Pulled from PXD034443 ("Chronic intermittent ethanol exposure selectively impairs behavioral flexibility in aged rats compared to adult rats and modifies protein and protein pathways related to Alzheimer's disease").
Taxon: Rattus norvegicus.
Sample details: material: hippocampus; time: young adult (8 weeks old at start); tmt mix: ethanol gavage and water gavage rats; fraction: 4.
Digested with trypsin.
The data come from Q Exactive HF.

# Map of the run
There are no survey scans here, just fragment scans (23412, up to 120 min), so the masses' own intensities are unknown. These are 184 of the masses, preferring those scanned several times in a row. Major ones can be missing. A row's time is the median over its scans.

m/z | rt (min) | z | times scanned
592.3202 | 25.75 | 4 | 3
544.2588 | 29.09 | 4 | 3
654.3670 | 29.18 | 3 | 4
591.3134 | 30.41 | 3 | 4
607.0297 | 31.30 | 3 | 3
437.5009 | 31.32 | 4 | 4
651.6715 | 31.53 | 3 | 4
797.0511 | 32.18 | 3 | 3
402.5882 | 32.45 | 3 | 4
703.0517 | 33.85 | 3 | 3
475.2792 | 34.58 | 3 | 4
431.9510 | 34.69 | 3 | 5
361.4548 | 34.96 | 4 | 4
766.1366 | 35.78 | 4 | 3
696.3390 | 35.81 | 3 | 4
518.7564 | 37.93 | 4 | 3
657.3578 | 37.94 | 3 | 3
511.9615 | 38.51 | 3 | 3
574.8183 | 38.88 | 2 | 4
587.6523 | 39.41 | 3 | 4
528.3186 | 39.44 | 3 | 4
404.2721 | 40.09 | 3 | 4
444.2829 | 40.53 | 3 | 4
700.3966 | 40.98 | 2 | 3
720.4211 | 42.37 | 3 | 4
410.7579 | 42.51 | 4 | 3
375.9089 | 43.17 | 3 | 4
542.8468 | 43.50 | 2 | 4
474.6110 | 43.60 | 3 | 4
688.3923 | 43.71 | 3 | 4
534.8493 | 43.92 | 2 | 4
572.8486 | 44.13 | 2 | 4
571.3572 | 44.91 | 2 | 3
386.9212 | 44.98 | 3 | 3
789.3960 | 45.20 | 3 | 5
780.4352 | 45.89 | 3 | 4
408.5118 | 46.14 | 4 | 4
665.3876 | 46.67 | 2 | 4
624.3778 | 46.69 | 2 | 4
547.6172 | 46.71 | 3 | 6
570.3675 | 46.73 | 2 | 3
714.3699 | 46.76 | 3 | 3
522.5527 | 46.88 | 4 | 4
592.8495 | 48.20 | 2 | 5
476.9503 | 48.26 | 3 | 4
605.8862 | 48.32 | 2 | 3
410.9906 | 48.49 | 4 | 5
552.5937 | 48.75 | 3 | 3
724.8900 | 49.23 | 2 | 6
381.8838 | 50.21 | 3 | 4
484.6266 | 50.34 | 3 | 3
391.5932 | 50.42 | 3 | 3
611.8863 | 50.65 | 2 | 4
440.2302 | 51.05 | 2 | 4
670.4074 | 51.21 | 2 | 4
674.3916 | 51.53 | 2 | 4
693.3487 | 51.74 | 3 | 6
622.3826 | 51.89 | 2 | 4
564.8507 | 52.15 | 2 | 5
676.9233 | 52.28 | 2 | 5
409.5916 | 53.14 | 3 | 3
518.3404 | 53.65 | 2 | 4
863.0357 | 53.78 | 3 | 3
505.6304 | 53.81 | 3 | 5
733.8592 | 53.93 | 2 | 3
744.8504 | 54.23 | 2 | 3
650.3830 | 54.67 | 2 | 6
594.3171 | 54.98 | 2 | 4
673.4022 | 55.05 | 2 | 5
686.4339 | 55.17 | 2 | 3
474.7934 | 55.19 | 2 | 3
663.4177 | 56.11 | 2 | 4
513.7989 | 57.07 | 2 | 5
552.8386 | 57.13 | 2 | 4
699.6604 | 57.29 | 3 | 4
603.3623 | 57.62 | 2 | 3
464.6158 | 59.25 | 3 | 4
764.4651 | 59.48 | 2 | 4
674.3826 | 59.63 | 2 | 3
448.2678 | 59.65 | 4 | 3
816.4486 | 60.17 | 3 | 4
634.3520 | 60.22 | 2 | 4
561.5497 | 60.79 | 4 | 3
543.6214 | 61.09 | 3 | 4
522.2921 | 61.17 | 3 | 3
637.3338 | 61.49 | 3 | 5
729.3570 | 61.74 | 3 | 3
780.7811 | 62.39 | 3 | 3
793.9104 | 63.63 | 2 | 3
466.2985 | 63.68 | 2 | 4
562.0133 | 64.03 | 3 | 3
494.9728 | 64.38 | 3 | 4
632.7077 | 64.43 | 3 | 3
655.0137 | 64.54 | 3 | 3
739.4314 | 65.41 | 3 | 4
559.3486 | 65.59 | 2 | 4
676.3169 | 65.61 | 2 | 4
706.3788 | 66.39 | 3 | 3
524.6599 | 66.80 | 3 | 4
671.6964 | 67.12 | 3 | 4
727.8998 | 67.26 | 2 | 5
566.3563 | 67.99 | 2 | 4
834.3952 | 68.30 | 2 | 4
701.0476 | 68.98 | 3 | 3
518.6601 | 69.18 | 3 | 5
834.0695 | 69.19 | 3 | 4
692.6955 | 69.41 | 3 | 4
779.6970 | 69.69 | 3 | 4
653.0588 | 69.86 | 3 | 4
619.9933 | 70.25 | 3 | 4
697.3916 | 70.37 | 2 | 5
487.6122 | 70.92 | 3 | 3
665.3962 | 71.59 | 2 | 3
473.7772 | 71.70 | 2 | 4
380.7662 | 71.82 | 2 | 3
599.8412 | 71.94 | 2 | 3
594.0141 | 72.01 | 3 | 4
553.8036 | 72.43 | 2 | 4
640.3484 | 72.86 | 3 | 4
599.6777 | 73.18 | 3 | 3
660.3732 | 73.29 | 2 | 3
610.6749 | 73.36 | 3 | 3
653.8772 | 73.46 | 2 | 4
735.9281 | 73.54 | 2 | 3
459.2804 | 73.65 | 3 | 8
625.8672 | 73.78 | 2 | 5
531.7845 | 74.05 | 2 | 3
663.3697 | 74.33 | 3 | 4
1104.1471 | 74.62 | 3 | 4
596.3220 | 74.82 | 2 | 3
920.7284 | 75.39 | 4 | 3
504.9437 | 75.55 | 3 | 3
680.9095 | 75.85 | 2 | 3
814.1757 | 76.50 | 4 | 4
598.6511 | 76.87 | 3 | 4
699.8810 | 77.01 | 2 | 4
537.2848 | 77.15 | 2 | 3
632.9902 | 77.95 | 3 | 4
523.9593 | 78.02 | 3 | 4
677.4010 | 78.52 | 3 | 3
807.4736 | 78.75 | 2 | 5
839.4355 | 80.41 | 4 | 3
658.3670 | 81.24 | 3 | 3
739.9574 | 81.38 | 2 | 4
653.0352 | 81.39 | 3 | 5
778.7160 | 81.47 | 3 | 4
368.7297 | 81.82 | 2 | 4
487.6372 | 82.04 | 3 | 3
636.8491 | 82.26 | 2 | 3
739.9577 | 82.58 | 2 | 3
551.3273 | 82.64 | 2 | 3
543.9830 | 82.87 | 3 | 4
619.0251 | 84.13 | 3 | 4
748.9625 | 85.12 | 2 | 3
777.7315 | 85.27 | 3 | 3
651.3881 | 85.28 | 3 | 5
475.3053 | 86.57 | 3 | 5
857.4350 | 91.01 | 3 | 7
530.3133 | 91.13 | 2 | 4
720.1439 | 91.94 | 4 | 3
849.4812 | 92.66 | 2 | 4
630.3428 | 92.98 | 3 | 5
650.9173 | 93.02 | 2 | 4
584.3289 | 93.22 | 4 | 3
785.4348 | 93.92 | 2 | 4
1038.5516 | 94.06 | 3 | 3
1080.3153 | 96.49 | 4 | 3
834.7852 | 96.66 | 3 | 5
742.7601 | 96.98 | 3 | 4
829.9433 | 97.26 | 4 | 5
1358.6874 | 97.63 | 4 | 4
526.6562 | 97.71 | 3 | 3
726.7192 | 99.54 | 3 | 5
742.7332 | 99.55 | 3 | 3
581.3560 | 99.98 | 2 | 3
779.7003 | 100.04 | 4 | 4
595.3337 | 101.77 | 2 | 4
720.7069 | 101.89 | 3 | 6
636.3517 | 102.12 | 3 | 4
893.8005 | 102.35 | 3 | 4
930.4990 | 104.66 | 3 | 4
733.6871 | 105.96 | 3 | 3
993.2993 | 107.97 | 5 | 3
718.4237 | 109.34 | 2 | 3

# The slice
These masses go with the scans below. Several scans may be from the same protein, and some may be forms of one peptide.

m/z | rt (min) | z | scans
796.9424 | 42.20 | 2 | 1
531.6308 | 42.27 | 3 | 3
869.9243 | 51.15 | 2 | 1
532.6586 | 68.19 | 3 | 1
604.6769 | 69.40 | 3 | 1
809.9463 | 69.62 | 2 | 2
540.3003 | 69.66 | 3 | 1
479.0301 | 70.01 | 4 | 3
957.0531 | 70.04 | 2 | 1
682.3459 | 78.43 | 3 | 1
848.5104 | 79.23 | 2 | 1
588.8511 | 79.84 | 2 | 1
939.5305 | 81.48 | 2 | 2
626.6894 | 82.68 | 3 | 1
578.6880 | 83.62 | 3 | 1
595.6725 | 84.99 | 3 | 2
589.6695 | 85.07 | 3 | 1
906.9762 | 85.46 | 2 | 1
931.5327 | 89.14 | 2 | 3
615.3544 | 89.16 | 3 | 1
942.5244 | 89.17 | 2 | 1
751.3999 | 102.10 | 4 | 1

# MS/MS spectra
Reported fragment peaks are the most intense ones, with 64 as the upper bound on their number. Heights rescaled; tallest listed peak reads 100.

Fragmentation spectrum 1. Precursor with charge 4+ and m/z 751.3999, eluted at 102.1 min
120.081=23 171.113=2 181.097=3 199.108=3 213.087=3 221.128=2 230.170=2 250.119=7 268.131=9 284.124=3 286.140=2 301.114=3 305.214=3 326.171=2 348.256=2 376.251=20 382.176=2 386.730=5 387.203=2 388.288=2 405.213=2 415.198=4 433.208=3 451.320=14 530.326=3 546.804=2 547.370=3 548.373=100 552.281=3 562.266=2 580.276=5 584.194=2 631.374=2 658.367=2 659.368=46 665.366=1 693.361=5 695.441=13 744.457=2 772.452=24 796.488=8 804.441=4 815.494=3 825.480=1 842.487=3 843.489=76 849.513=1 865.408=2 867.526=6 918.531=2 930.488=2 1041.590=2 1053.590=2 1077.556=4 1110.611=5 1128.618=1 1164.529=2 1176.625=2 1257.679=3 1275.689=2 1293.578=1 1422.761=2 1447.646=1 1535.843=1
Fragment matches: 451.32: y1 +K(+304.21); 548.37: y2 +P; 695.44: y3 +F; 796.49: y4 +T; 867.53: y5 +A; 1053.59: y7 +GE; 376.25: b1 +(+304.21)-A; 530.33: b3 +PG; 659.37: b4 +E; 772.45: b5 +L; 843.49: b6 +A; 1041.59: b8 +PT; 1128.62: b9 +S; 1275.69: b10 +F; 1422.76: b11 +F; 1535.84: b12 +I; 849.51: y5-H2O; 825.48: b6-H2O; 1110.61: b9-H2O; 1257.68: b10-H2O; 348.26: a1; 631.37: a4; 744.46: a5; 815.49: a6; 171.11: int(IG); 181.10: int(PT-H2O); 199.11: int(PT); 268.13: int(PTS-H2O); 284.12: int(PGE); 286.14: int(PTS); 301.11: int(GDQ); 382.18: int(SFF); 433.21: int(PTSF); 580.28: int(PTSFF); 693.36: int(PTSFFI); 120.08: imm F; 305.21: tag ion
Possible identities:
* (+304.21)-APGELAPTSFFIGDQNGEATFPK(+304.21) [confident]
From: Centrosomal protein 170B (Cep170b, D4A1G8)

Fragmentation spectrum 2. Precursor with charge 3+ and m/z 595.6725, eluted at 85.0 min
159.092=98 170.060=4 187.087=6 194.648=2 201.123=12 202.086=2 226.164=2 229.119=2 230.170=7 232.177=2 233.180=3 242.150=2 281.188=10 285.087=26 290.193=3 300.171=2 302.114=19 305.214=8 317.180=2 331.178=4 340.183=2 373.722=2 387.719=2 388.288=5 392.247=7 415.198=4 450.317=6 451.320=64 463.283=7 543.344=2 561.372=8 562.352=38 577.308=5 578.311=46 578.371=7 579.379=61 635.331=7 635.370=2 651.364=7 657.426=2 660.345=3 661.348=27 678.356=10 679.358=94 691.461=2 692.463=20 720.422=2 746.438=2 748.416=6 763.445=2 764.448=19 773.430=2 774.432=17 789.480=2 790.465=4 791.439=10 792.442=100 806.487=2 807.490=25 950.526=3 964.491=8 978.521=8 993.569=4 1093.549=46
Fragment matches: 451.32: y1 +K(+304.21); 226.16: y1++; 579.38: y2 +Q; 290.19: y2++; 692.46: y3 +I; 807.49: y4 +D; 993.57: y5 +W; 392.25: b1 +(+304.21)-S; 463.28: b2 +A; 578.31: b3 +D; 679.36: b4 +T; 792.44: b5 +L; 978.52: b6 +W; 1093.55: b7 +D; 561.37: y2-H2O; 562.35: y2-NH3; 789.48: y4-H2O; 790.47: y4-NH3; 661.35: b4-H2O; 774.43: b5-H2O; 651.36: a4; 764.45: a5; 950.53: a6; 201.12: int(DI-CO); 229.12: int(DI); 242.15: int(IQ); 300.17: int(LW); 302.11: int(WD); 415.20: int(LWD); 159.09: imm W; 305.21: tag ion
Possible identities:
* (+304.21)-SADTLWDIQK(+304.21) [confident]
From: L-lactate dehydrogenase B chain (Ldhb, P42123)

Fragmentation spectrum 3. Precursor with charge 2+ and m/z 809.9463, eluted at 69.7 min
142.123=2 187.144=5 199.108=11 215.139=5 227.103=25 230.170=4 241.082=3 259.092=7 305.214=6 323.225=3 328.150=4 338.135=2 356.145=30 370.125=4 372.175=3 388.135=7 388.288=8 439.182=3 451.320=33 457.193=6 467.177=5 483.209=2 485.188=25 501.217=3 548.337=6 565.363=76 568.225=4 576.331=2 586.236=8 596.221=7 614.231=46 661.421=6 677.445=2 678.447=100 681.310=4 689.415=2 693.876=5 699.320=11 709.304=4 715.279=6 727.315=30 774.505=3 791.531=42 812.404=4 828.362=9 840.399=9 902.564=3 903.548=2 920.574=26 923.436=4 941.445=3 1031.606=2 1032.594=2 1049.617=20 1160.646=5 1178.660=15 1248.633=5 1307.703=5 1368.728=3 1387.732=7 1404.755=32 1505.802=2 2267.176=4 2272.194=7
Fragment matches: 451.32: y1 +K(+304.21); 565.36: y2 +N; 678.45: y3 +L; 791.53: y4 +I; 920.57: y5 +E; 1049.62: y6 +E; 1178.66: y7 +E; 1307.70: y8 +E; 1404.76: y9 +P; 1505.80: y10 +T; 215.14: b2 +LT; 699.32: b6; 828.36: b7 +E; 941.45: b8 +I; 548.34: y2-NH3; 661.42: y3-NH3; 774.51: y4-NH3; 902.56: y5-H2O; 903.55: y5-NH3; 1031.61: y6-H2O; 1032.59: y6-NH3; 1160.65: y7-H2O; 1387.73: y9-NH3; 693.88: y9-H2O++; 681.31: b6-H2O; 923.44: b8-H2O; 187.14: a2; 199.11: int(TP); 227.10: int(PE); 241.08: int(EE-H2O); 259.09: int(EE); 328.15: int(TPE); 338.14: int(PEE-H2O); 356.15: int(PEE); 370.13: int(EEE-H2O); 372.18: int(EEI); 388.14: int(EEE); 457.19: int(TPEE); 485.19: int(PEEE); 501.22: int(EEEI); 614.23: int(PEEEE); 727.32: int(PEEEEI); 305.21: tag ion
Possible identities:
* LTPEEEEILNK(+304.21) [confident]
From: Small ribosomal subunit protein eS8 (Rps8, P62243)

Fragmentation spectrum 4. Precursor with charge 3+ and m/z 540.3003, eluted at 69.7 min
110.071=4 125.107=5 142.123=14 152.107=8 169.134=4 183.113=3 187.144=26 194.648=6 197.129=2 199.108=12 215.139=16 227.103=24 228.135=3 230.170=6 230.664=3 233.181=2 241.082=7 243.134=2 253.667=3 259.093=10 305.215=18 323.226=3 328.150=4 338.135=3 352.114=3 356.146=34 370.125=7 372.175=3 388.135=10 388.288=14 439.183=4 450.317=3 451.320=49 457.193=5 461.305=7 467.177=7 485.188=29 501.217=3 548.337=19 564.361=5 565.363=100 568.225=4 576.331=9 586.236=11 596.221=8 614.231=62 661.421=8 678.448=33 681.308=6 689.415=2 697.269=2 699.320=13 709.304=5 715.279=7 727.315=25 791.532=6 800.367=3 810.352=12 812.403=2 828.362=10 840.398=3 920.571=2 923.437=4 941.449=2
Same neutral mass as scan 3, at another charge and at about the same time. Recurring here: scan 3's b6, b7, b8, y1, y2, y3, y4 and y5.
Fragment matches: 451.32: y1 +K(+304.21); 565.36: y2 +N; 678.45: y3 +L; 791.53: y4 +I; 920.57: y5 +E; 215.14: b2 +LT; 699.32: b6; 828.36: b7 +E; 941.45: b8 +I; 548.34: y2-NH3; 661.42: y3-NH3; 197.13: b2-H2O; 681.31: b6-H2O; 810.35: b7-H2O; 923.44: b8-H2O; 187.14: a2; 800.37: a7; 199.11: int(TP); 227.10: int(PE); 228.14: int(LN); 241.08: int(EE-H2O); 243.13: int(EI); 259.09: int(EE); 328.15: int(TPE); 338.14: int(PEE-H2O); 356.15: int(PEE); 370.13: int(EEE-H2O); 372.18: int(EEI); 388.14: int(EEE); 457.19: int(TPEE); 485.19: int(PEEE); 501.22: int(EEEI); 614.23: int(PEEEE); 727.32: int(PEEEEI); 305.22: tag ion
Possible identities:
* LTPEEEEILNK(+304.21) [confident]
From: Small ribosomal subunit protein eS8 (Rps8, P62243)

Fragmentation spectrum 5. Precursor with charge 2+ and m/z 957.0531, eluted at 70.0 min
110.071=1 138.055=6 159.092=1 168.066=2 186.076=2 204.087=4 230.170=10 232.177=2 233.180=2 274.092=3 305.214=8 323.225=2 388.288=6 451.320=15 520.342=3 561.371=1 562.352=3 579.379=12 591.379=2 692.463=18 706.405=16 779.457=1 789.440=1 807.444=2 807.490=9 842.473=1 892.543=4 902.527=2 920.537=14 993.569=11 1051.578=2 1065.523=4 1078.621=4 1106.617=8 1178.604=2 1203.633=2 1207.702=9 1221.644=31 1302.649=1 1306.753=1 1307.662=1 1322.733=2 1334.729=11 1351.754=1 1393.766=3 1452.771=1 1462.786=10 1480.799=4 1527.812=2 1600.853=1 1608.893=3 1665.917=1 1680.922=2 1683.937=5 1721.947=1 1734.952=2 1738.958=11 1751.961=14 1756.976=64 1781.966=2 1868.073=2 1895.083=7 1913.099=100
Relative to scan 2, this peptide measures about 128.10 Da heavier. Recurring here: that scan's y1, y2, y3, y4 and y5. Moved by the same mass: scan 2's b1 to 520.34 (b2 here), b2 to 591.38 (b3 here), b3 to 706.41 (b4 here), b5 to 920.54 (b6 here), b6 to 1106.62 (b7 here).
Fragment matches: 451.32: y1 +K(+304.21); 579.38: y2 +Q; 692.46: y3 +I; 807.49: y4 +D; 993.57: y5 +W; 1207.70: y7 +TL; 1322.73: y8 +D; 1393.77: y9 +A; 1480.80: y10 +S; 520.34: b2 +K(+304.21)S; 591.38: b3 +A; 706.41: b4 +D; 920.54: b6 +TL; 1106.62: b7 +W; 1221.64: b8 +D; 1334.73: b9 +I; 1462.79: b10 +Q; 561.37: y2-H2O; 562.35: y2-NH3; 789.44: b5-H2O; 902.53: b6-H2O; 1203.63: b8-H2O; 892.54: a6; 1078.62: a7; 1913.10: parent; 159.09: imm W; 305.21: tag ion
Possible identities:
* K(+304.21)SADTLWDIQK(+304.21) [leaning]
* (+304.21)-KSADTLWDIQK(+304.21) [doubtful]
From: L-lactate dehydrogenase B chain (Ldhb, P42123)

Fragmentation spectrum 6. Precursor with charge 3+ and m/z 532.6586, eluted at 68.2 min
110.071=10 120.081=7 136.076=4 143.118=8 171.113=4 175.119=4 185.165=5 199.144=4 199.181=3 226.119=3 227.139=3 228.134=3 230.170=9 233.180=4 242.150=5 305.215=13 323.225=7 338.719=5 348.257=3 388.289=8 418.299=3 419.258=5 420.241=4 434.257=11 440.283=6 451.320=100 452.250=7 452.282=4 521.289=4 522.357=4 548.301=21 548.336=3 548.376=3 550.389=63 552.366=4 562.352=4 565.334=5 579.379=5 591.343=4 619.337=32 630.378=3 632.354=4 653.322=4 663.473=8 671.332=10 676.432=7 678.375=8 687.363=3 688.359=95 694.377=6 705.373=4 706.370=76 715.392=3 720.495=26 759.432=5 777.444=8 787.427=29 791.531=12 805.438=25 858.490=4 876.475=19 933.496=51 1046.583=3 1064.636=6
Fragment matches: 451.32: y1 +K(+304.21); 550.39: y2 +V; 663.47: y3 +L; 720.50: y4 +G; 791.53: y5 +A; 434.26: b1 +(+304.21)-E; 548.30: b2 +N; 619.34: b3 +A; 706.37: b4 +S; 805.44: b5 +V; 876.48: b6 +A; 933.50: b7 +G; 1046.58: b8 +L; 688.36: b4-H2O; 787.43: b5-H2O; 591.34: a3; 678.38: a4; 777.44: a5; 143.12: int(VA-CO); 171.11: int(VA); 228.13: int(VAG); 242.15: int(AGL); 305.22: tag ion
Possible identities:
* (+304.21)-ENASVAGLVK(+304.21) [confident]
From: FAS-associated death domain protein (Fadd, Q8R2E7)

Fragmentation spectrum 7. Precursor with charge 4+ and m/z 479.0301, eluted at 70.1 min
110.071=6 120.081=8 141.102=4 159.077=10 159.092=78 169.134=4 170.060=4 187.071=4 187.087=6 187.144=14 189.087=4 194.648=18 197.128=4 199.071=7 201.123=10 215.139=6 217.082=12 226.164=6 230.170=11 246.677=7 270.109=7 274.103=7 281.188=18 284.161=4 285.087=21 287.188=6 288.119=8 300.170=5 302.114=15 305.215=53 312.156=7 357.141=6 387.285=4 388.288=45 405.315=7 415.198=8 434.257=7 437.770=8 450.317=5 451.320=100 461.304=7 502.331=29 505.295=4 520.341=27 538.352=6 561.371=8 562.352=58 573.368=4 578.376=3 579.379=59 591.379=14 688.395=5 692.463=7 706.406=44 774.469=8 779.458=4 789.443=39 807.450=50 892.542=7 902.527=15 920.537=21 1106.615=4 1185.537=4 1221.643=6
Compared with scan 2, this peptide measures about 128.10 Da heavier. Recurring here: that scan's y1, y1++, y2 and y3. Moved by the same mass: scan 2's b1 to 520.34 (b2 here), b2 to 591.38 (b3 here), b3 to 706.41 (b4 here), b4 to 807.45 (b5 here), b5 to 920.54 (b6 here).
Fragment matches: 451.32: y1 +K(+304.21); 226.16: y1++; 579.38: y2 +Q; 692.46: y3 +I; 520.34: b2 +K(+304.21)S; 591.38: b3 +A; 706.41: b4 +D; 807.45: b5 +T; 920.54: b6 +L; 1106.62: b7 +W; 1221.64: b8 +D; 561.37: y2-H2O; 562.35: y2-NH3; 502.33: b2-H2O; 573.37: b3-H2O; 287.19: b3-H2O++; 688.40: b4-H2O; 789.44: b5-H2O; 902.53: b6-H2O; 405.32: a1; 779.46: a5; 892.54: a6; 159.08: int(SA); 187.07: int(AD); 187.14: int(TL-CO); 189.09: int(DT-CO); 197.13: int(TL-H2O); 199.07: int(DT-H2O); 215.14: int(TL); 217.08: int(DT); 270.11: int(ADT-H2O); 274.10: int(SAD); 288.12: int(ADT); 300.17: int(LW); 302.11: int(WD); 415.20: int(LWD); 159.09: imm W; 305.22: tag ion
Possible identities:
* K(+304.21)SADTLWDIQK(+304.21) [fairly confident]
From: L-lactate dehydrogenase B chain (Ldhb, P42123)

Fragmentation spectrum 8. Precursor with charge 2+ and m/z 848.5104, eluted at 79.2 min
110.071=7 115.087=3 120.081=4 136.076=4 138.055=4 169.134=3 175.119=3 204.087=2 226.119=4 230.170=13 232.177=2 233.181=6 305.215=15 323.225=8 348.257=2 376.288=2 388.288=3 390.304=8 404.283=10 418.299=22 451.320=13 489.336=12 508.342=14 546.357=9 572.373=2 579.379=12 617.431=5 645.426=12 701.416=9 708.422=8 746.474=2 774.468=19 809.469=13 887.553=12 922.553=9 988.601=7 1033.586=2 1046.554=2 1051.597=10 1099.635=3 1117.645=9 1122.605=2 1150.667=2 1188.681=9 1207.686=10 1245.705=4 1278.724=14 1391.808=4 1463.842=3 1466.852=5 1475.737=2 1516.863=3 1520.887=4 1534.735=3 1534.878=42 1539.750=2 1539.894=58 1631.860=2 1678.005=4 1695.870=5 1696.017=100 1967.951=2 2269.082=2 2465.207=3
Fragment matches: 451.32: y1 +K(+304.21); 508.34: y2 +G; 579.38: y3 +A; 708.42: y4 +E; 809.47: y5 +T; 922.55: y6 +L; 1051.60: y7 +E; 1150.67: y8 +V; 1207.69: y9 +G; 1278.72: y10 +A; 418.30: b1 +(+304.21)-L; 489.34: b2 +A; 546.36: b3 +G; 645.43: b4 +V; 774.47: b5 +E; 887.55: b6 +L; 988.60: b7 +T; 1117.65: b8 +E; 1188.68: b9 +A; 1245.71: b10 +G; 1033.59: y7-H2O; 1099.64: b8-H2O; 390.30: a1; 617.43: a4; 746.47: a5; 1696.02: parent; 305.22: tag ion
Possible identities:
* (+304.21)-LAGVELTEAGK(+304.21) [confident]
From: Uncharacterized protein RGD1565059_predicted (C2h3orf33, A6JVP2)

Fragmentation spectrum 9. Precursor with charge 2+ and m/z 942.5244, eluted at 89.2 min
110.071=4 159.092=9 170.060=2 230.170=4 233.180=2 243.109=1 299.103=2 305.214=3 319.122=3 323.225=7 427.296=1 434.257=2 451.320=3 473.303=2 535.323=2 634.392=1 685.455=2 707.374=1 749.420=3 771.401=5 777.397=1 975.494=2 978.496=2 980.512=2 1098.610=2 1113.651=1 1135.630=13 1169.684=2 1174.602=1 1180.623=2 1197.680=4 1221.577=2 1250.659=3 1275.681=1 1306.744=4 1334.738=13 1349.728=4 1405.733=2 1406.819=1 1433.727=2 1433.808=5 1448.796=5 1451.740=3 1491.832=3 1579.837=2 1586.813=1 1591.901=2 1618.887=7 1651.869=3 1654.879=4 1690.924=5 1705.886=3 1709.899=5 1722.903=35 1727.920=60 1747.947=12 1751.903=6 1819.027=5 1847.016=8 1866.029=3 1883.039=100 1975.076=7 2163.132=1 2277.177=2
Fragment matches: 451.32: y1 +K(+304.21); 1135.63: y7; 1250.66: y8 +D; 1349.73: y9 +V; 1448.80: y10 +V; 535.32: b2 +(+304.21)-MV; 634.39: b3 +V; 749.42: b4 +D; 1221.58: b8; 1433.73: b10 +VI; 1405.73: a10; 305.21: tag ion
Possible identities:
* (+304.21)-MVVDSAYEVIK(+304.21) with a sodium ion in place of a proton (+21.982 Da) (unlocalised) [tentative]
From: L-lactate dehydrogenase B chain (Ldhb, P42123), if the peptide is right

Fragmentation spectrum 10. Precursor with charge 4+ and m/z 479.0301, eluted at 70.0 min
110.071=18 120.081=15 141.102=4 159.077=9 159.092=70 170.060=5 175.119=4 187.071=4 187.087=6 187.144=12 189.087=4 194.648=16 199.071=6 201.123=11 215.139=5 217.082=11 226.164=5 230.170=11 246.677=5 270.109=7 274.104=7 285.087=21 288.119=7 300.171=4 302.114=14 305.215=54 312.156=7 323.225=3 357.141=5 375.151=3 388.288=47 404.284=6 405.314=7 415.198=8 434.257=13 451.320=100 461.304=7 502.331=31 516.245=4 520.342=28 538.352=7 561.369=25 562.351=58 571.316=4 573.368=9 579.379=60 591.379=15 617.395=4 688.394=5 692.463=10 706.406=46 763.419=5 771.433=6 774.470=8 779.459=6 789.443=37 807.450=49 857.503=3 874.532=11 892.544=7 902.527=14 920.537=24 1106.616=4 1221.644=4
The same precursor as scan 7 and at about the same time. Shared peaks include that scan's b5, b6, b7, b8, y1, y1++, y2 and y3.
Fragment matches: 451.32: y1 +K(+304.21); 226.16: y1++; 579.38: y2 +Q; 692.46: y3 +I; 520.34: b2 +K(+304.21)S; 591.38: b3 +A; 706.41: b4 +D; 807.45: b5 +T; 920.54: b6 +L; 1106.62: b7 +W; 1221.64: b8 +D; 561.37: y2-H2O; 562.35: y2-NH3; 502.33: b2-H2O; 573.37: b3-H2O; 688.39: b4-H2O; 789.44: b5-H2O; 902.53: b6-H2O; 405.31: a1; 779.46: a5; 892.54: a6; 159.08: int(SA); 187.07: int(AD); 187.14: int(TL-CO); 189.09: int(DT-CO); 199.07: int(DT-H2O); 215.14: int(TL); 217.08: int(DT); 270.11: int(ADT-H2O); 274.10: int(SAD); 288.12: int(ADT); 300.17: int(LW); 302.11: int(WD); 375.15: int(SADT); 415.20: int(LWD); 516.25: int(DTLW); 159.09: imm W; 305.22: tag ion
Possible identities:
* K(+304.21)SADTLWDIQK(+304.21) [fairly confident]
From: L-lactate dehydrogenase B chain (Ldhb, P42123)

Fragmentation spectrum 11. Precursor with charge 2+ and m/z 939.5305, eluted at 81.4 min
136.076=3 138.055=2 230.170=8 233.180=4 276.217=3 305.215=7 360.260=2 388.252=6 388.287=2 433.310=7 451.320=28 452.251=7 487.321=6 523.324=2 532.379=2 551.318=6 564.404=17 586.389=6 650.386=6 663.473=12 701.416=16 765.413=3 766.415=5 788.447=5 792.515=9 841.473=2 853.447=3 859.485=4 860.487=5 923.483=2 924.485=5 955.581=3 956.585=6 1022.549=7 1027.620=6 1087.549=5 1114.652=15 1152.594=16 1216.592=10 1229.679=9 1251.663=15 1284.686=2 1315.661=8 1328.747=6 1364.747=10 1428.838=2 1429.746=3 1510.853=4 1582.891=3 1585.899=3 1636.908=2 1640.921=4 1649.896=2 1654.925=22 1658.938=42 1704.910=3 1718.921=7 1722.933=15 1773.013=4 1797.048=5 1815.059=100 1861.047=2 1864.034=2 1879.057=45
Fragment matches: 451.32: y1 +K(+304.21); 564.40: y2 +I; 663.47: y3 +V; 792.52: y4 +E; 955.58: y5 +Y; 452.25: b1 +(+304.21)-M(+15.99); 551.32: b2 +V; 650.39: b3 +V; 765.41: b4 +D; 923.48: b6 +SA; 433.31: y1-H2O; 487.32: b2-CH4SO; 586.39: b3-CH4SO; 701.42: b4-CH4SO; 788.45: b5-CH4SO; 859.49: b6-CH4SO; 1022.55: b7-CH4SO; 523.32: a2; 136.08: imm Y; 305.22: tag ion
Possible identities:
* (+304.21)-M(+15.99)VVDSAYEVIK(+304.21) [confident]
From: L-lactate dehydrogenase B chain (Ldhb, P42123)

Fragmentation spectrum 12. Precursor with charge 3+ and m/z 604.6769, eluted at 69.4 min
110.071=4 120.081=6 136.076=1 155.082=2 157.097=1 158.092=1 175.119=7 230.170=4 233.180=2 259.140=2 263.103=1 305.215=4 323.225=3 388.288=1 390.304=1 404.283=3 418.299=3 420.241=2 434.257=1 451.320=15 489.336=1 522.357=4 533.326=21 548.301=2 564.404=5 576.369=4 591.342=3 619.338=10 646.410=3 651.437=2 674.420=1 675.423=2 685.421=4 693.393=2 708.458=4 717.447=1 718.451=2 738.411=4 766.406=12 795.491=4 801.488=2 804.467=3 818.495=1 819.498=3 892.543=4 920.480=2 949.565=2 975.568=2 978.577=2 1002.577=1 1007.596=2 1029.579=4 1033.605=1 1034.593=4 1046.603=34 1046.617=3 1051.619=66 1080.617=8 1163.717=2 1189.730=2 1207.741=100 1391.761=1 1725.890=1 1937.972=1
Fragment matches: 451.32: y1 +K(+304.21); 564.40: y2 +L; 651.44: y3 +S; 708.46: y4 +G; 795.49: y5 +S; 892.54: y6 +P; 949.57: y7 +G; 1046.62: y8 +P; 434.26: b1 +(+304.21)-E; 548.30: b3 +GG; 619.34: b4 +A; 766.41: b5 +F; 920.48: b7 +PG; 591.34: a4; 738.41: a5; 120.08: imm F; 305.22: tag ion
Possible identities:
* (+304.21)-EGGAFPGPSGSLK(+304.21) [confident]
From: Caspase-1 (Casp1, P43527)

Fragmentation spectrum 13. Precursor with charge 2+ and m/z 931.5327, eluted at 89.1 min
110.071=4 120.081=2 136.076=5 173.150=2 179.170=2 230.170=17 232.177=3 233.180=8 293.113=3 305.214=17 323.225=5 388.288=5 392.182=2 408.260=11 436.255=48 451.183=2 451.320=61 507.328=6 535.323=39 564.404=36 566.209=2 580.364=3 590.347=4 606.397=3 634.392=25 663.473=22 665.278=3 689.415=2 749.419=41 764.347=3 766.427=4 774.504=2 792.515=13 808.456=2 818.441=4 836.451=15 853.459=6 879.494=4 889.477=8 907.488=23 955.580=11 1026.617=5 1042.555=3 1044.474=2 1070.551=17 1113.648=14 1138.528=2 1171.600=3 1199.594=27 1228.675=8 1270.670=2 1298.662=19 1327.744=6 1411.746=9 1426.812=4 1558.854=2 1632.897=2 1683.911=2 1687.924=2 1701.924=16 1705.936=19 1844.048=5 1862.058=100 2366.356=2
Compared with scan 11, this peptide measures about 16.00 Da lighter. Shared peaks include scan 11's y1, y2, y3, y4 and y5. Moved by the same mass: scan 11's b1 to 436.26, b2 to 535.32, b3 to 634.39, b4 to 749.42, b6 to 907.49.
Fragment matches: 451.32: y1 +K(+304.21); 564.40: y2 +I; 663.47: y3 +V; 792.52: y4 +E; 955.58: y5 +Y; 1026.62: y6 +A; 1113.65: y7 +S; 1228.68: y8 +D; 1327.74: y9 +V; 1426.81: y10 +V; 436.26: b1 +(+304.21)-M; 535.32: b2 +V; 634.39: b3 +V; 749.42: b4 +D; 836.45: b5 +S; 907.49: b6 +A; 1070.55: b7 +Y; 1199.59: b8 +E; 1298.66: b9 +V; 1411.75: b10 +I; 774.50: y4-H2O; 818.44: b5-H2O; 889.48: b6-H2O; 408.26: a1; 507.33: a2; 606.40: a3; 808.46: a5; 879.49: a6; 1042.56: a7; 1171.60: a8; 1270.67: a9; 1862.06: parent; 293.11: int(YE); 392.18: int(YEV); 451.18: int(SAYE); 136.08: imm Y; 305.21: tag ion
Possible identities:
* (+304.21)-MVVDSAYEVIK(+304.21) [confident]
From: L-lactate dehydrogenase B chain (Ldhb, P42123)

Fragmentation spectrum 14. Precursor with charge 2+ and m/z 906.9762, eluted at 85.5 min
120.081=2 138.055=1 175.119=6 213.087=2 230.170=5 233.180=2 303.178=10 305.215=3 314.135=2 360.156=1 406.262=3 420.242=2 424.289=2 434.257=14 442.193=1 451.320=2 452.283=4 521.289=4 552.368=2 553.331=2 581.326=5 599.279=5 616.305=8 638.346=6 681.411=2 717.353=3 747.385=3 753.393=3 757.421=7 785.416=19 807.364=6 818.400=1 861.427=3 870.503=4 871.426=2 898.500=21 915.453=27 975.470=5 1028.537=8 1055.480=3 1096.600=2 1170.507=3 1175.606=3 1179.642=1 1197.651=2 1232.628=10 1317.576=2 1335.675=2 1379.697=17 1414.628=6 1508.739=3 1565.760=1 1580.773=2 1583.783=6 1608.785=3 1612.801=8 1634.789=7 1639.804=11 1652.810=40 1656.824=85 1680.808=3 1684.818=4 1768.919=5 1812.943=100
Fragment matches: 175.12: y1 +R; 303.18: y2 +Q; 616.31: y5 +PSE; 717.35: y6 +T; 818.40: y7 +T; 915.45: y8 +P; 1028.54: y9 +L; 1175.61: y10 +F; 1232.63: y11 +G; 1379.70: y12 +F; 434.26: b1 +(+304.21)-E; 581.33: b2 +F; 638.35: b3 +G; 785.42: b4 +F; 898.50: b5 +L; 1096.60: b7 +PT; 1197.65: b8 +T; 599.28: y5-NH3; 1179.64: b8-H2O; 406.26: a1; 553.33: a2; 757.42: a4; 870.50: a5; 1812.94: parent; 314.14: int(PSE); 442.19: int(PSEQ); 120.08: imm F; 305.22: tag ion
Possible identities:
* (+304.21)-EFGFLPTTPSEQR [confident]
From: Syntaxin-7 (Stx7, O70257)

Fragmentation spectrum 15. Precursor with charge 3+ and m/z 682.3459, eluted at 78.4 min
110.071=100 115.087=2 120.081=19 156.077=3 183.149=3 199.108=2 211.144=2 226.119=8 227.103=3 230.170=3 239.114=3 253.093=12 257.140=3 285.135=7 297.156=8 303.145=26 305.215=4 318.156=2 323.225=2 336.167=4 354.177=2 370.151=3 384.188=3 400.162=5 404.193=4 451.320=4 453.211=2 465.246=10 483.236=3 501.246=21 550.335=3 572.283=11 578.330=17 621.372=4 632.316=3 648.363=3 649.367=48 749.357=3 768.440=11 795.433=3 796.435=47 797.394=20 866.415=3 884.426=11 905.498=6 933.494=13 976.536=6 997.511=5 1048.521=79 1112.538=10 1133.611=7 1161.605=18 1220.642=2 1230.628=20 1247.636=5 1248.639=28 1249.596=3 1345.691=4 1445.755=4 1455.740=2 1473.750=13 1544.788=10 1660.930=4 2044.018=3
Fragment matches: 303.15: y2 +HF; 404.19: y3 +T; 501.25: y4 +P; 572.28: y5 +A; 797.39: y7 +PQ; 884.43: y8 +S; 997.51: y9 +I; 1112.54: y10 +D; 1249.60: y11 +H; 465.25: b1 +(+304.21)-C(+57.02); 578.33: b2 +L; 649.37: b3 +A; 796.44: b4 +F; 933.49: b5 +H; 1048.52: b6 +D; 1161.61: b7 +I; 1248.64: b8 +S; 1345.69: b9 +P; 1473.75: b10 +Q; 1544.79: b11 +A; 285.14: y2-H2O; 483.24: y4-H2O; 866.42: y8-H2O; 1230.63: b8-H2O; 1455.74: b10-H2O; 550.34: a2; 621.37: a3; 768.44: a4; 905.50: a5; 1133.61: a7; 1220.64: a8; 1445.76: a10; 199.11: int(PT); 226.12: int(PQ); 239.11: int(TH); 253.09: int(HD); 297.16: int(PQA); 318.16: int(PTH-H2O); 336.17: int(PTH); 384.19: int(SPQA); 400.16: int(FHD); 453.21: int(HDIS); 632.32: int(PQAPTH); 110.07: imm H; 120.08: imm F; 305.22: tag ion
Possible identities:
* (+304.21)-C(+57.02)LAFHDISPQAPTHF [confident]
From: Adenosine 5'-monophosphoramidase HINT1 (Hint1, P62959)

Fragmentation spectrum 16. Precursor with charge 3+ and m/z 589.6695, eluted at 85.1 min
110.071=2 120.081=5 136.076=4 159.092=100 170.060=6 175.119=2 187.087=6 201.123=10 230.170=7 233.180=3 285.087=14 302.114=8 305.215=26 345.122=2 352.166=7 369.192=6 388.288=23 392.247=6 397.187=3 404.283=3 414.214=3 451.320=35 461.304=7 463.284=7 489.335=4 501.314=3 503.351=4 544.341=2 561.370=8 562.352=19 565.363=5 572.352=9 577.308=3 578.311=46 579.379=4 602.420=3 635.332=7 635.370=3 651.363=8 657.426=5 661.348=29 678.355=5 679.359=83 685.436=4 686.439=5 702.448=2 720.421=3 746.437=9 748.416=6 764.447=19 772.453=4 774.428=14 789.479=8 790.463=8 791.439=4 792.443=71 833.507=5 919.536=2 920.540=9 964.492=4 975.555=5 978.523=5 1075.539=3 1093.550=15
Relative to scan 2, this peptide measures about 18.01 Da lighter. The peaks in common include that scan's b1, b2, b3, b4, b5, b6, y1 and y2. Shifted by that mass: scan 2's b7 to 1075.54, y4 to 789.48, y5 to 975.56.
Fragment matches: 451.32: y1 +K(+304.21); 579.38: y2 +Q; 789.48: y4 +D(-18.01)I; 975.56: y5 +W; 392.25: b1 +(+304.21)-S; 463.28: b2 +A; 578.31: b3 +D; 679.36: b4 +T; 792.44: b5 +L; 978.52: b6 +W; 1075.54: b7 +D(-18.01); 561.37: y2-H2O; 562.35: y2-NH3; 772.45: y4-NH3; 661.35: b4-H2O; 774.43: b5-H2O; 651.36: a4; 764.45: a5; 397.19: int(LWD(-18.01)); 159.09: imm W; 305.22: tag ion
Possible identities:
* (+304.21)-SADTLWD(-18.01)IQK(+304.21) [tentative]
From: L-lactate dehydrogenase B chain (Ldhb, P42123), if the peptide is right

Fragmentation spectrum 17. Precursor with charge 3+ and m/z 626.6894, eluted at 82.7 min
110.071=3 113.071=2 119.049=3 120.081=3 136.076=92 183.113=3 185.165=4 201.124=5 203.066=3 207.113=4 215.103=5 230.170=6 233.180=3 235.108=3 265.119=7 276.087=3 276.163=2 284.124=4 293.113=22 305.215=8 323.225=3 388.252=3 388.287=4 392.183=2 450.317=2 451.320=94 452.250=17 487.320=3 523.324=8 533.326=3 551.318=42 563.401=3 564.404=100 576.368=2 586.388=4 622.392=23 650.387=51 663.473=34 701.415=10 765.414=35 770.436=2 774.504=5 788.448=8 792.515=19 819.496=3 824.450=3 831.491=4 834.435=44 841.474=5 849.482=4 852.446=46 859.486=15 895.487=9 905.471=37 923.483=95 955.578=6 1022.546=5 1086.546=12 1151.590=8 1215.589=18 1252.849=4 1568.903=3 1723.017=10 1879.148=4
Same neutral mass as scan 11, in a different charge state. The peaks in common include scan 11's b3, b4, b6, y1, y2, y3, y4 and y5.
Fragment matches: 451.32: y1 +K(+304.21); 564.40: y2 +I; 663.47: y3 +V; 792.52: y4 +E; 955.58: y5 +Y; 452.25: b1 +(+304.21)-M(+15.99); 551.32: b2 +V; 650.39: b3 +V; 765.41: b4 +D; 852.45: b5 +S; 923.48: b6 +A; 1086.55: b7 +Y; 1215.59: b8 +E; 774.50: y4-H2O; 388.25: y4-NH3++; 487.32: b2-CH4SO; 586.39: b3-CH4SO; 701.42: b4-CH4SO; 788.45: b5-CH4SO; 834.44: b5-H2O; 859.49: b6-CH4SO; 905.47: b6-H2O; 1022.55: b7-CH4SO; 1151.59: b8-CH4SO; 523.32: a2; 622.39: a3; 824.45: a5; 895.49: a6; 203.07: int(DS); 207.11: int(AY-CO); 215.10: int(VD); 235.11: int(AY); 265.12: int(YE-CO); 293.11: int(YE); 392.18: int(YEV); 136.08: imm Y; 305.22: tag ion
Possible identities:
* (+304.21)-M(+15.99)VVDSAYEVIK(+304.21) [confident]
From: L-lactate dehydrogenase B chain (Ldhb, P42123)

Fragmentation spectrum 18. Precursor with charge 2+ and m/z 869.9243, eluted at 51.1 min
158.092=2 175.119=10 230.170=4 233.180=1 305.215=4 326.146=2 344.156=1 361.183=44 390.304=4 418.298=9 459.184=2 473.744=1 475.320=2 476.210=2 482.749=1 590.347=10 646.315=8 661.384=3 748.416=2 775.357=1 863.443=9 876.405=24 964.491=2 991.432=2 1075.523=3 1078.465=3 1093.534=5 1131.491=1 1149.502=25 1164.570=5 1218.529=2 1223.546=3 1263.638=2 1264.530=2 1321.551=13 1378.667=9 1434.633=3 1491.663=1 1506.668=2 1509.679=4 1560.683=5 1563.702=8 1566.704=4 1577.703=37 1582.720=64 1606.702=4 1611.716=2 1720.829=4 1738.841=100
Fragment matches: 175.12: y1 +R; 361.18: y3 +GE; 476.21: y4 +D; 646.32: y6 +AV; 775.36: y7 +E; 876.41: y8 +T; 991.43: y9 +D; 1078.47: y10 +S; 1149.50: y11 +A; 1264.53: y12 +D; 1321.55: y13 +G; 418.30: b1 +(+304.21)-L; 475.32: b2 +G; 590.35: b3 +D; 661.38: b4 +A; 748.42: b5 +S; 863.44: b6 +D; 964.49: b7 +T; 1093.53: b8 +E; 1164.57: b9 +A; 1263.64: b10 +V; 1378.67: b11 +D; 158.09: y1-NH3; 344.16: y3-NH3; 459.18: y4-NH3; 1131.49: y11-H2O; 1075.52: b8-H2O; 390.30: a1; 1738.84: parent; 305.22: tag ion
Possible identities:
* (+304.21)-LGDASDTEAVDGER [confident]
From: Centrosomal protein 170B (Cep170b, D4A1G8)

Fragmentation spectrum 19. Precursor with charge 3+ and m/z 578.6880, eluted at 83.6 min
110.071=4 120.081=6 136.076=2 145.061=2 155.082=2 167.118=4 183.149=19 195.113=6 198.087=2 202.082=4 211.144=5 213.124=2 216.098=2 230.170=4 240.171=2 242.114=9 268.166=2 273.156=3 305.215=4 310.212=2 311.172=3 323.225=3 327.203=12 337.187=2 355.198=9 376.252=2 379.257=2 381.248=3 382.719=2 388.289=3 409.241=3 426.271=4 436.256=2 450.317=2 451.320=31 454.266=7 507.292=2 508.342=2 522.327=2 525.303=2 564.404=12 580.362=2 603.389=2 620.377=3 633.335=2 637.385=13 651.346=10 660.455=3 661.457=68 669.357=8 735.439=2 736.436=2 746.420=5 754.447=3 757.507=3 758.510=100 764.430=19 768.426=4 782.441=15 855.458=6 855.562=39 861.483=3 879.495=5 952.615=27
Fragment matches: 451.32: y1 +K(+304.21); 564.40: y2 +I; 661.46: y3 +P; 758.51: y4 +P; 855.56: y5 +P; 952.62: y6 +P; 145.06: b2 +SG; 242.11: b3 +P; 355.20: b4 +I; 454.27: b5 +V; 669.36: b8 +GGT; 782.44: b9 +L; 879.50: b10 +P; 337.19: b4-H2O; 436.26: b5-H2O; 651.35: b8-H2O; 764.43: b9-H2O; 861.48: b10-H2O; 327.20: a4; 426.27: a5; 754.45: a9; 155.08: int(GP); 167.12: int(PP-CO); 183.15: int(PI-CO); 195.11: int(PP); 198.09: int(GGT-H2O); 211.14: int(PI); 216.10: int(GGT); 268.17: int(GPI); 310.21: int(PIV); 409.24: int(TLPP); 525.30: int(PIVGGT); 305.22: tag ion
Possible identities:
* SGPIVGGTLPPPPIK(+304.21) [confident]
From: YTH domain-containing family protein (Ythdf1, F7F2Q6)

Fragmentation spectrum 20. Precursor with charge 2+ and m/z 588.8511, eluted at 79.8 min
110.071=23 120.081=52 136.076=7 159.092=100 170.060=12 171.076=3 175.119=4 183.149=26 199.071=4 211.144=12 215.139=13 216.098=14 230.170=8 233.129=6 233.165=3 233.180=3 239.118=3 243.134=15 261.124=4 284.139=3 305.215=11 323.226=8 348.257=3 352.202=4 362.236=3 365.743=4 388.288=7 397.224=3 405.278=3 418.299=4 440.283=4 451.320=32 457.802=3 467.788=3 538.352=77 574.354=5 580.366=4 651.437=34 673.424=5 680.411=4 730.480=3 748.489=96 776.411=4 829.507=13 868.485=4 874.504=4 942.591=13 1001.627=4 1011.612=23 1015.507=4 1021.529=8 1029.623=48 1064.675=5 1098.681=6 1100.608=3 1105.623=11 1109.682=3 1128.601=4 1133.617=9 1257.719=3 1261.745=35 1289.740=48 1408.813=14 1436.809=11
Fragment matches: 451.32: y1 +K(+304.21); 538.35: y2 +S; 651.44: y3 +L; 748.49: y4 +P; 467.79: y5++ +W; 243.13: b2 +LE; 730.48: y4-H2O; 365.74: y4-H2O++; 215.14: a2; 183.15: int(PL-CO); 211.14: int(PL); 284.14: int(WP); 397.22: int(WPL); 159.09: imm W; 305.22: tag ion
Possible identities:
* LEWPLSK(+304.21) [confident]
From: Glyoxalase domain-containing protein 4 (Glod4, Q5I0D1)

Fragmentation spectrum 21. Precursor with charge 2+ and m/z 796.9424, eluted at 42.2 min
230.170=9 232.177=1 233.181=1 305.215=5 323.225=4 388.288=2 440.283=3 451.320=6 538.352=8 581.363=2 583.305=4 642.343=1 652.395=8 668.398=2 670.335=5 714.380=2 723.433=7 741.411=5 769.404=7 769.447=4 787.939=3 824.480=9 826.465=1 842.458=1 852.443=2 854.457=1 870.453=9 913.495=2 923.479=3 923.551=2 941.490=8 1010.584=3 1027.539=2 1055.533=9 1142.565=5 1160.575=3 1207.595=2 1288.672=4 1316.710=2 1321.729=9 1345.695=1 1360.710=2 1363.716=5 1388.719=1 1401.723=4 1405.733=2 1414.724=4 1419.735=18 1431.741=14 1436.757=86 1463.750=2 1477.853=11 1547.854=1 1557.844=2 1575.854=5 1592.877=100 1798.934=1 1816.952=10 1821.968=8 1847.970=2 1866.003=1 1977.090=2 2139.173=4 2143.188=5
Fragment matches: 451.32: y1 +K(+304.21); 538.35: y2 +S; 652.40: y3 +N; 723.43: y4 +A; 824.48: y5 +T; 923.55: y6 +V; 1010.58: y7 +S; 583.31: b2 +(+304.21)-DY; 670.34: b3 +S; 769.40: b4 +V; 870.45: b5 +T; 941.49: b6 +A; 1055.53: b7 +N; 1142.57: b8 +S; 852.44: b5-H2O; 923.48: b6-H2O; 642.34: a3; 741.41: a4; 842.46: a5; 913.50: a6; 1027.54: a7; 787.94: parent-H2O++; 1592.88: parent; 305.22: tag ion
Possible identities:
* (+304.21)-DYSVTANSK(+304.21) [confident]
From: L-lactate dehydrogenase B chain (Ldhb, P42123) (or a close relative)

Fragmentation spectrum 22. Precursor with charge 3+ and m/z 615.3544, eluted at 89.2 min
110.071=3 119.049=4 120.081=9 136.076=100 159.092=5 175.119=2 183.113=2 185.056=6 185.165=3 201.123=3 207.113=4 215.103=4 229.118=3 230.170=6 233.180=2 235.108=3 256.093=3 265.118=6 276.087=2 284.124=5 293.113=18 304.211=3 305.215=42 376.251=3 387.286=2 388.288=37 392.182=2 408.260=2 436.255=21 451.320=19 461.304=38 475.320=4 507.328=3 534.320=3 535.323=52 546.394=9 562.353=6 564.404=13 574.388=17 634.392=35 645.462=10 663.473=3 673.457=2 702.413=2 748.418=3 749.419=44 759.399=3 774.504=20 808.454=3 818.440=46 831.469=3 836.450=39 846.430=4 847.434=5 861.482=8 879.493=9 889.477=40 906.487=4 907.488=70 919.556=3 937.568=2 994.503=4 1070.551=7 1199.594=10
Relative to scan 13, this peptide measures about 18.01 Da lighter. Recurring here: scan 13's b3, b4, b5, b6, b7, y1, y2 and y3. Moved by the same mass: that scan's y4 to 774.50, y5 to 937.57.
Fragment matches: 451.32: y1 +K(+304.21); 564.40: y2 +I; 663.47: y3 +V; 774.50: y4 +E(-18.01); 937.57: y5 +Y; 436.26: b1 +(+304.21)-M; 535.32: b2 +V; 634.39: b3 +V; 749.42: b4 +D; 836.45: b5 +S; 907.49: b6 +A; 1070.55: b7 +Y; 546.39: y2-H2O; 645.46: y3-H2O; 919.56: y5-H2O; 818.44: b5-H2O; 889.48: b6-H2O; 408.26: a1; 507.33: a2; 808.45: a5; 879.49: a6; 207.11: int(AY-CO); 215.10: int(VD); 235.11: int(AY); 136.08: imm Y; 305.22: tag ion
Possible identities:
* (+304.21)-MVVDSAYE(-18.01)VIK(+304.21) [leaning]
From: L-lactate dehydrogenase B chain (Ldhb, P42123), if the peptide is right

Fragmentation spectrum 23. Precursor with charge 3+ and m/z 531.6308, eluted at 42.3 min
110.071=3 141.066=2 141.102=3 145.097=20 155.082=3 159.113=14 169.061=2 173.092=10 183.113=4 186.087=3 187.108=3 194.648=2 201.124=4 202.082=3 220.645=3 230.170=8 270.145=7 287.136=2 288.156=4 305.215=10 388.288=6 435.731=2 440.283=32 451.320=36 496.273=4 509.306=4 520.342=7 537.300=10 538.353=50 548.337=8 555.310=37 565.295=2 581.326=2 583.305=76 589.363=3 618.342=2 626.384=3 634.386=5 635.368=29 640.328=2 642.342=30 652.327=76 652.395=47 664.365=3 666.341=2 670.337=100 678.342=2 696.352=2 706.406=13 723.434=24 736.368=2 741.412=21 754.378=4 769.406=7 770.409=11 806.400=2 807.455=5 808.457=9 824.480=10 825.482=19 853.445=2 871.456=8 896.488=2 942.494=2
The same neutral mass as scan 21, at another charge and at about the same time. The peaks in common include scan 21's b2, b3, b4, y1, y2, y3, y4 and y5.
Fragment matches: 451.32: y1 +K(+304.21); 538.35: y2 +S; 652.40: y3 +N; 723.43: y4 +A; 824.48: y5 +T; 583.31: b2 +(+304.21)-DY; 670.34: b3 +S; 769.41: b4 +V; 520.34: y2-H2O; 634.39: y3-H2O; 635.37: y3-NH3; 706.41: y4-NH3; 807.46: y5-NH3; 565.30: b2-H2O; 652.33: b3-H2O; 555.31: a2; 642.34: a3; 741.41: a4; 145.10: int(TA-CO); 155.08: int(TA-H2O); 159.11: int(SV-CO); 173.09: int(TA); 183.11: int(VT-H2O); 186.09: int(AN); 187.11: int(SV); 201.12: int(VT); 202.08: int(NS); 270.15: int(SVT-H2O); 287.14: int(TAN); 288.16: int(SVT); 305.22: tag ion
Possible identities:
* (+304.21)-DYSVTANSK(+304.21) [confident]
From: L-lactate dehydrogenase B chain (Ldhb, P42123) (or a close relative)

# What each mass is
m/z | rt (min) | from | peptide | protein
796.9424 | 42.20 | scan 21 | (+304.21)-DYSVTANSK(+304.21) | Ldhb (or a close relative)
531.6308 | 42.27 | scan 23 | (+304.21)-DYSVTANSK(+304.21) | Ldhb (or a close relative)
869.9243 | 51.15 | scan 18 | (+304.21)-LGDASDTEAVDGER | Cep170b
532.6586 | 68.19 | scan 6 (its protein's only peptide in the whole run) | (+304.21)-ENASVAGLVK(+304.21) | Fadd (rests on one peptide)
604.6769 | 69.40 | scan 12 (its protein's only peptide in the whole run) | (+304.21)-EGGAFPGPSGSLK(+304.21) | Casp1 (rests on one peptide)
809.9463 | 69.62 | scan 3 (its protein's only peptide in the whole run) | LTPEEEEILNK(+304.21) | Rps8 (rests on one peptide)
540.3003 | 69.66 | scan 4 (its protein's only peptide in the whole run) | LTPEEEEILNK(+304.21) | Rps8 (rests on one peptide)
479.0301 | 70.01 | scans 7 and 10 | K(+304.21)SADTLWDIQK(+304.21) | Ldhb
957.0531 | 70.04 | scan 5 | K(+304.21)SADTLWDIQK(+304.21) (site uncertain) | Ldhb
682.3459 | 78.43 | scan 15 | (+304.21)-C(+57.02)LAFHDISPQAPTHF | Hint1
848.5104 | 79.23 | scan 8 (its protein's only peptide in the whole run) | (+304.21)-LAGVELTEAGK(+304.21) | C2h3orf33 (rests on one peptide)
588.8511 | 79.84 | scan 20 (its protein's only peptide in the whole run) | LEWPLSK(+304.21) | Glod4 (rests on one peptide)
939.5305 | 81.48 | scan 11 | (+304.21)-M(+15.99)VVDSAYEVIK(+304.21) | Ldhb
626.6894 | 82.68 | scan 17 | (+304.21)-M(+15.99)VVDSAYEVIK(+304.21) | Ldhb
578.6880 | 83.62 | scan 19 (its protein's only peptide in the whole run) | SGPIVGGTLPPPPIK(+304.21) | Ythdf1 (rests on one peptide)
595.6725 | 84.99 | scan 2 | (+304.21)-SADTLWDIQK(+304.21) | Ldhb
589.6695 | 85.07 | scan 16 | (+304.21)-SADTLWD(-18.01)IQK(+304.21) (uncertain) | Ldhb, if the peptide is right
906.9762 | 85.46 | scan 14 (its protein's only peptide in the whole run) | (+304.21)-EFGFLPTTPSEQR | Stx7 (rests on one peptide)
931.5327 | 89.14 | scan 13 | (+304.21)-MVVDSAYEVIK(+304.21) | Ldhb
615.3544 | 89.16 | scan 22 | (+304.21)-MVVDSAYE(-18.01)VIK(+304.21) (uncertain) | Ldhb, if the peptide is right
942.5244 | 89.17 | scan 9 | (+304.21)-MVVDSAYEVIK(+304.21) plus a sodium ion in place of a proton (+21.982 Da), site not determined (only a guess) | Ldhb, if the peptide is right
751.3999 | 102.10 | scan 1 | (+304.21)-APGELAPTSFFIGDQNGEATFPK(+304.21) | Cep170b

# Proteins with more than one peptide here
- Scans 1 and 18: 2 peptides of Centrosomal protein 170B (Cep170b, D4A1G8). These scans cover residues 778-800 and 1118-1131 of its 1575 residues.
- Scans 2, 5, 7, 10, 11, 13, 17, 21 and 23: 4 peptides of L-lactate dehydrogenase B chain (Ldhb, P42123). These scans cover residues 83-91, 234-244 and 319-329 of its 334 residues. 1 of the peptides could also come from a close relative. Scans 9, 16 and 22 may belong here too.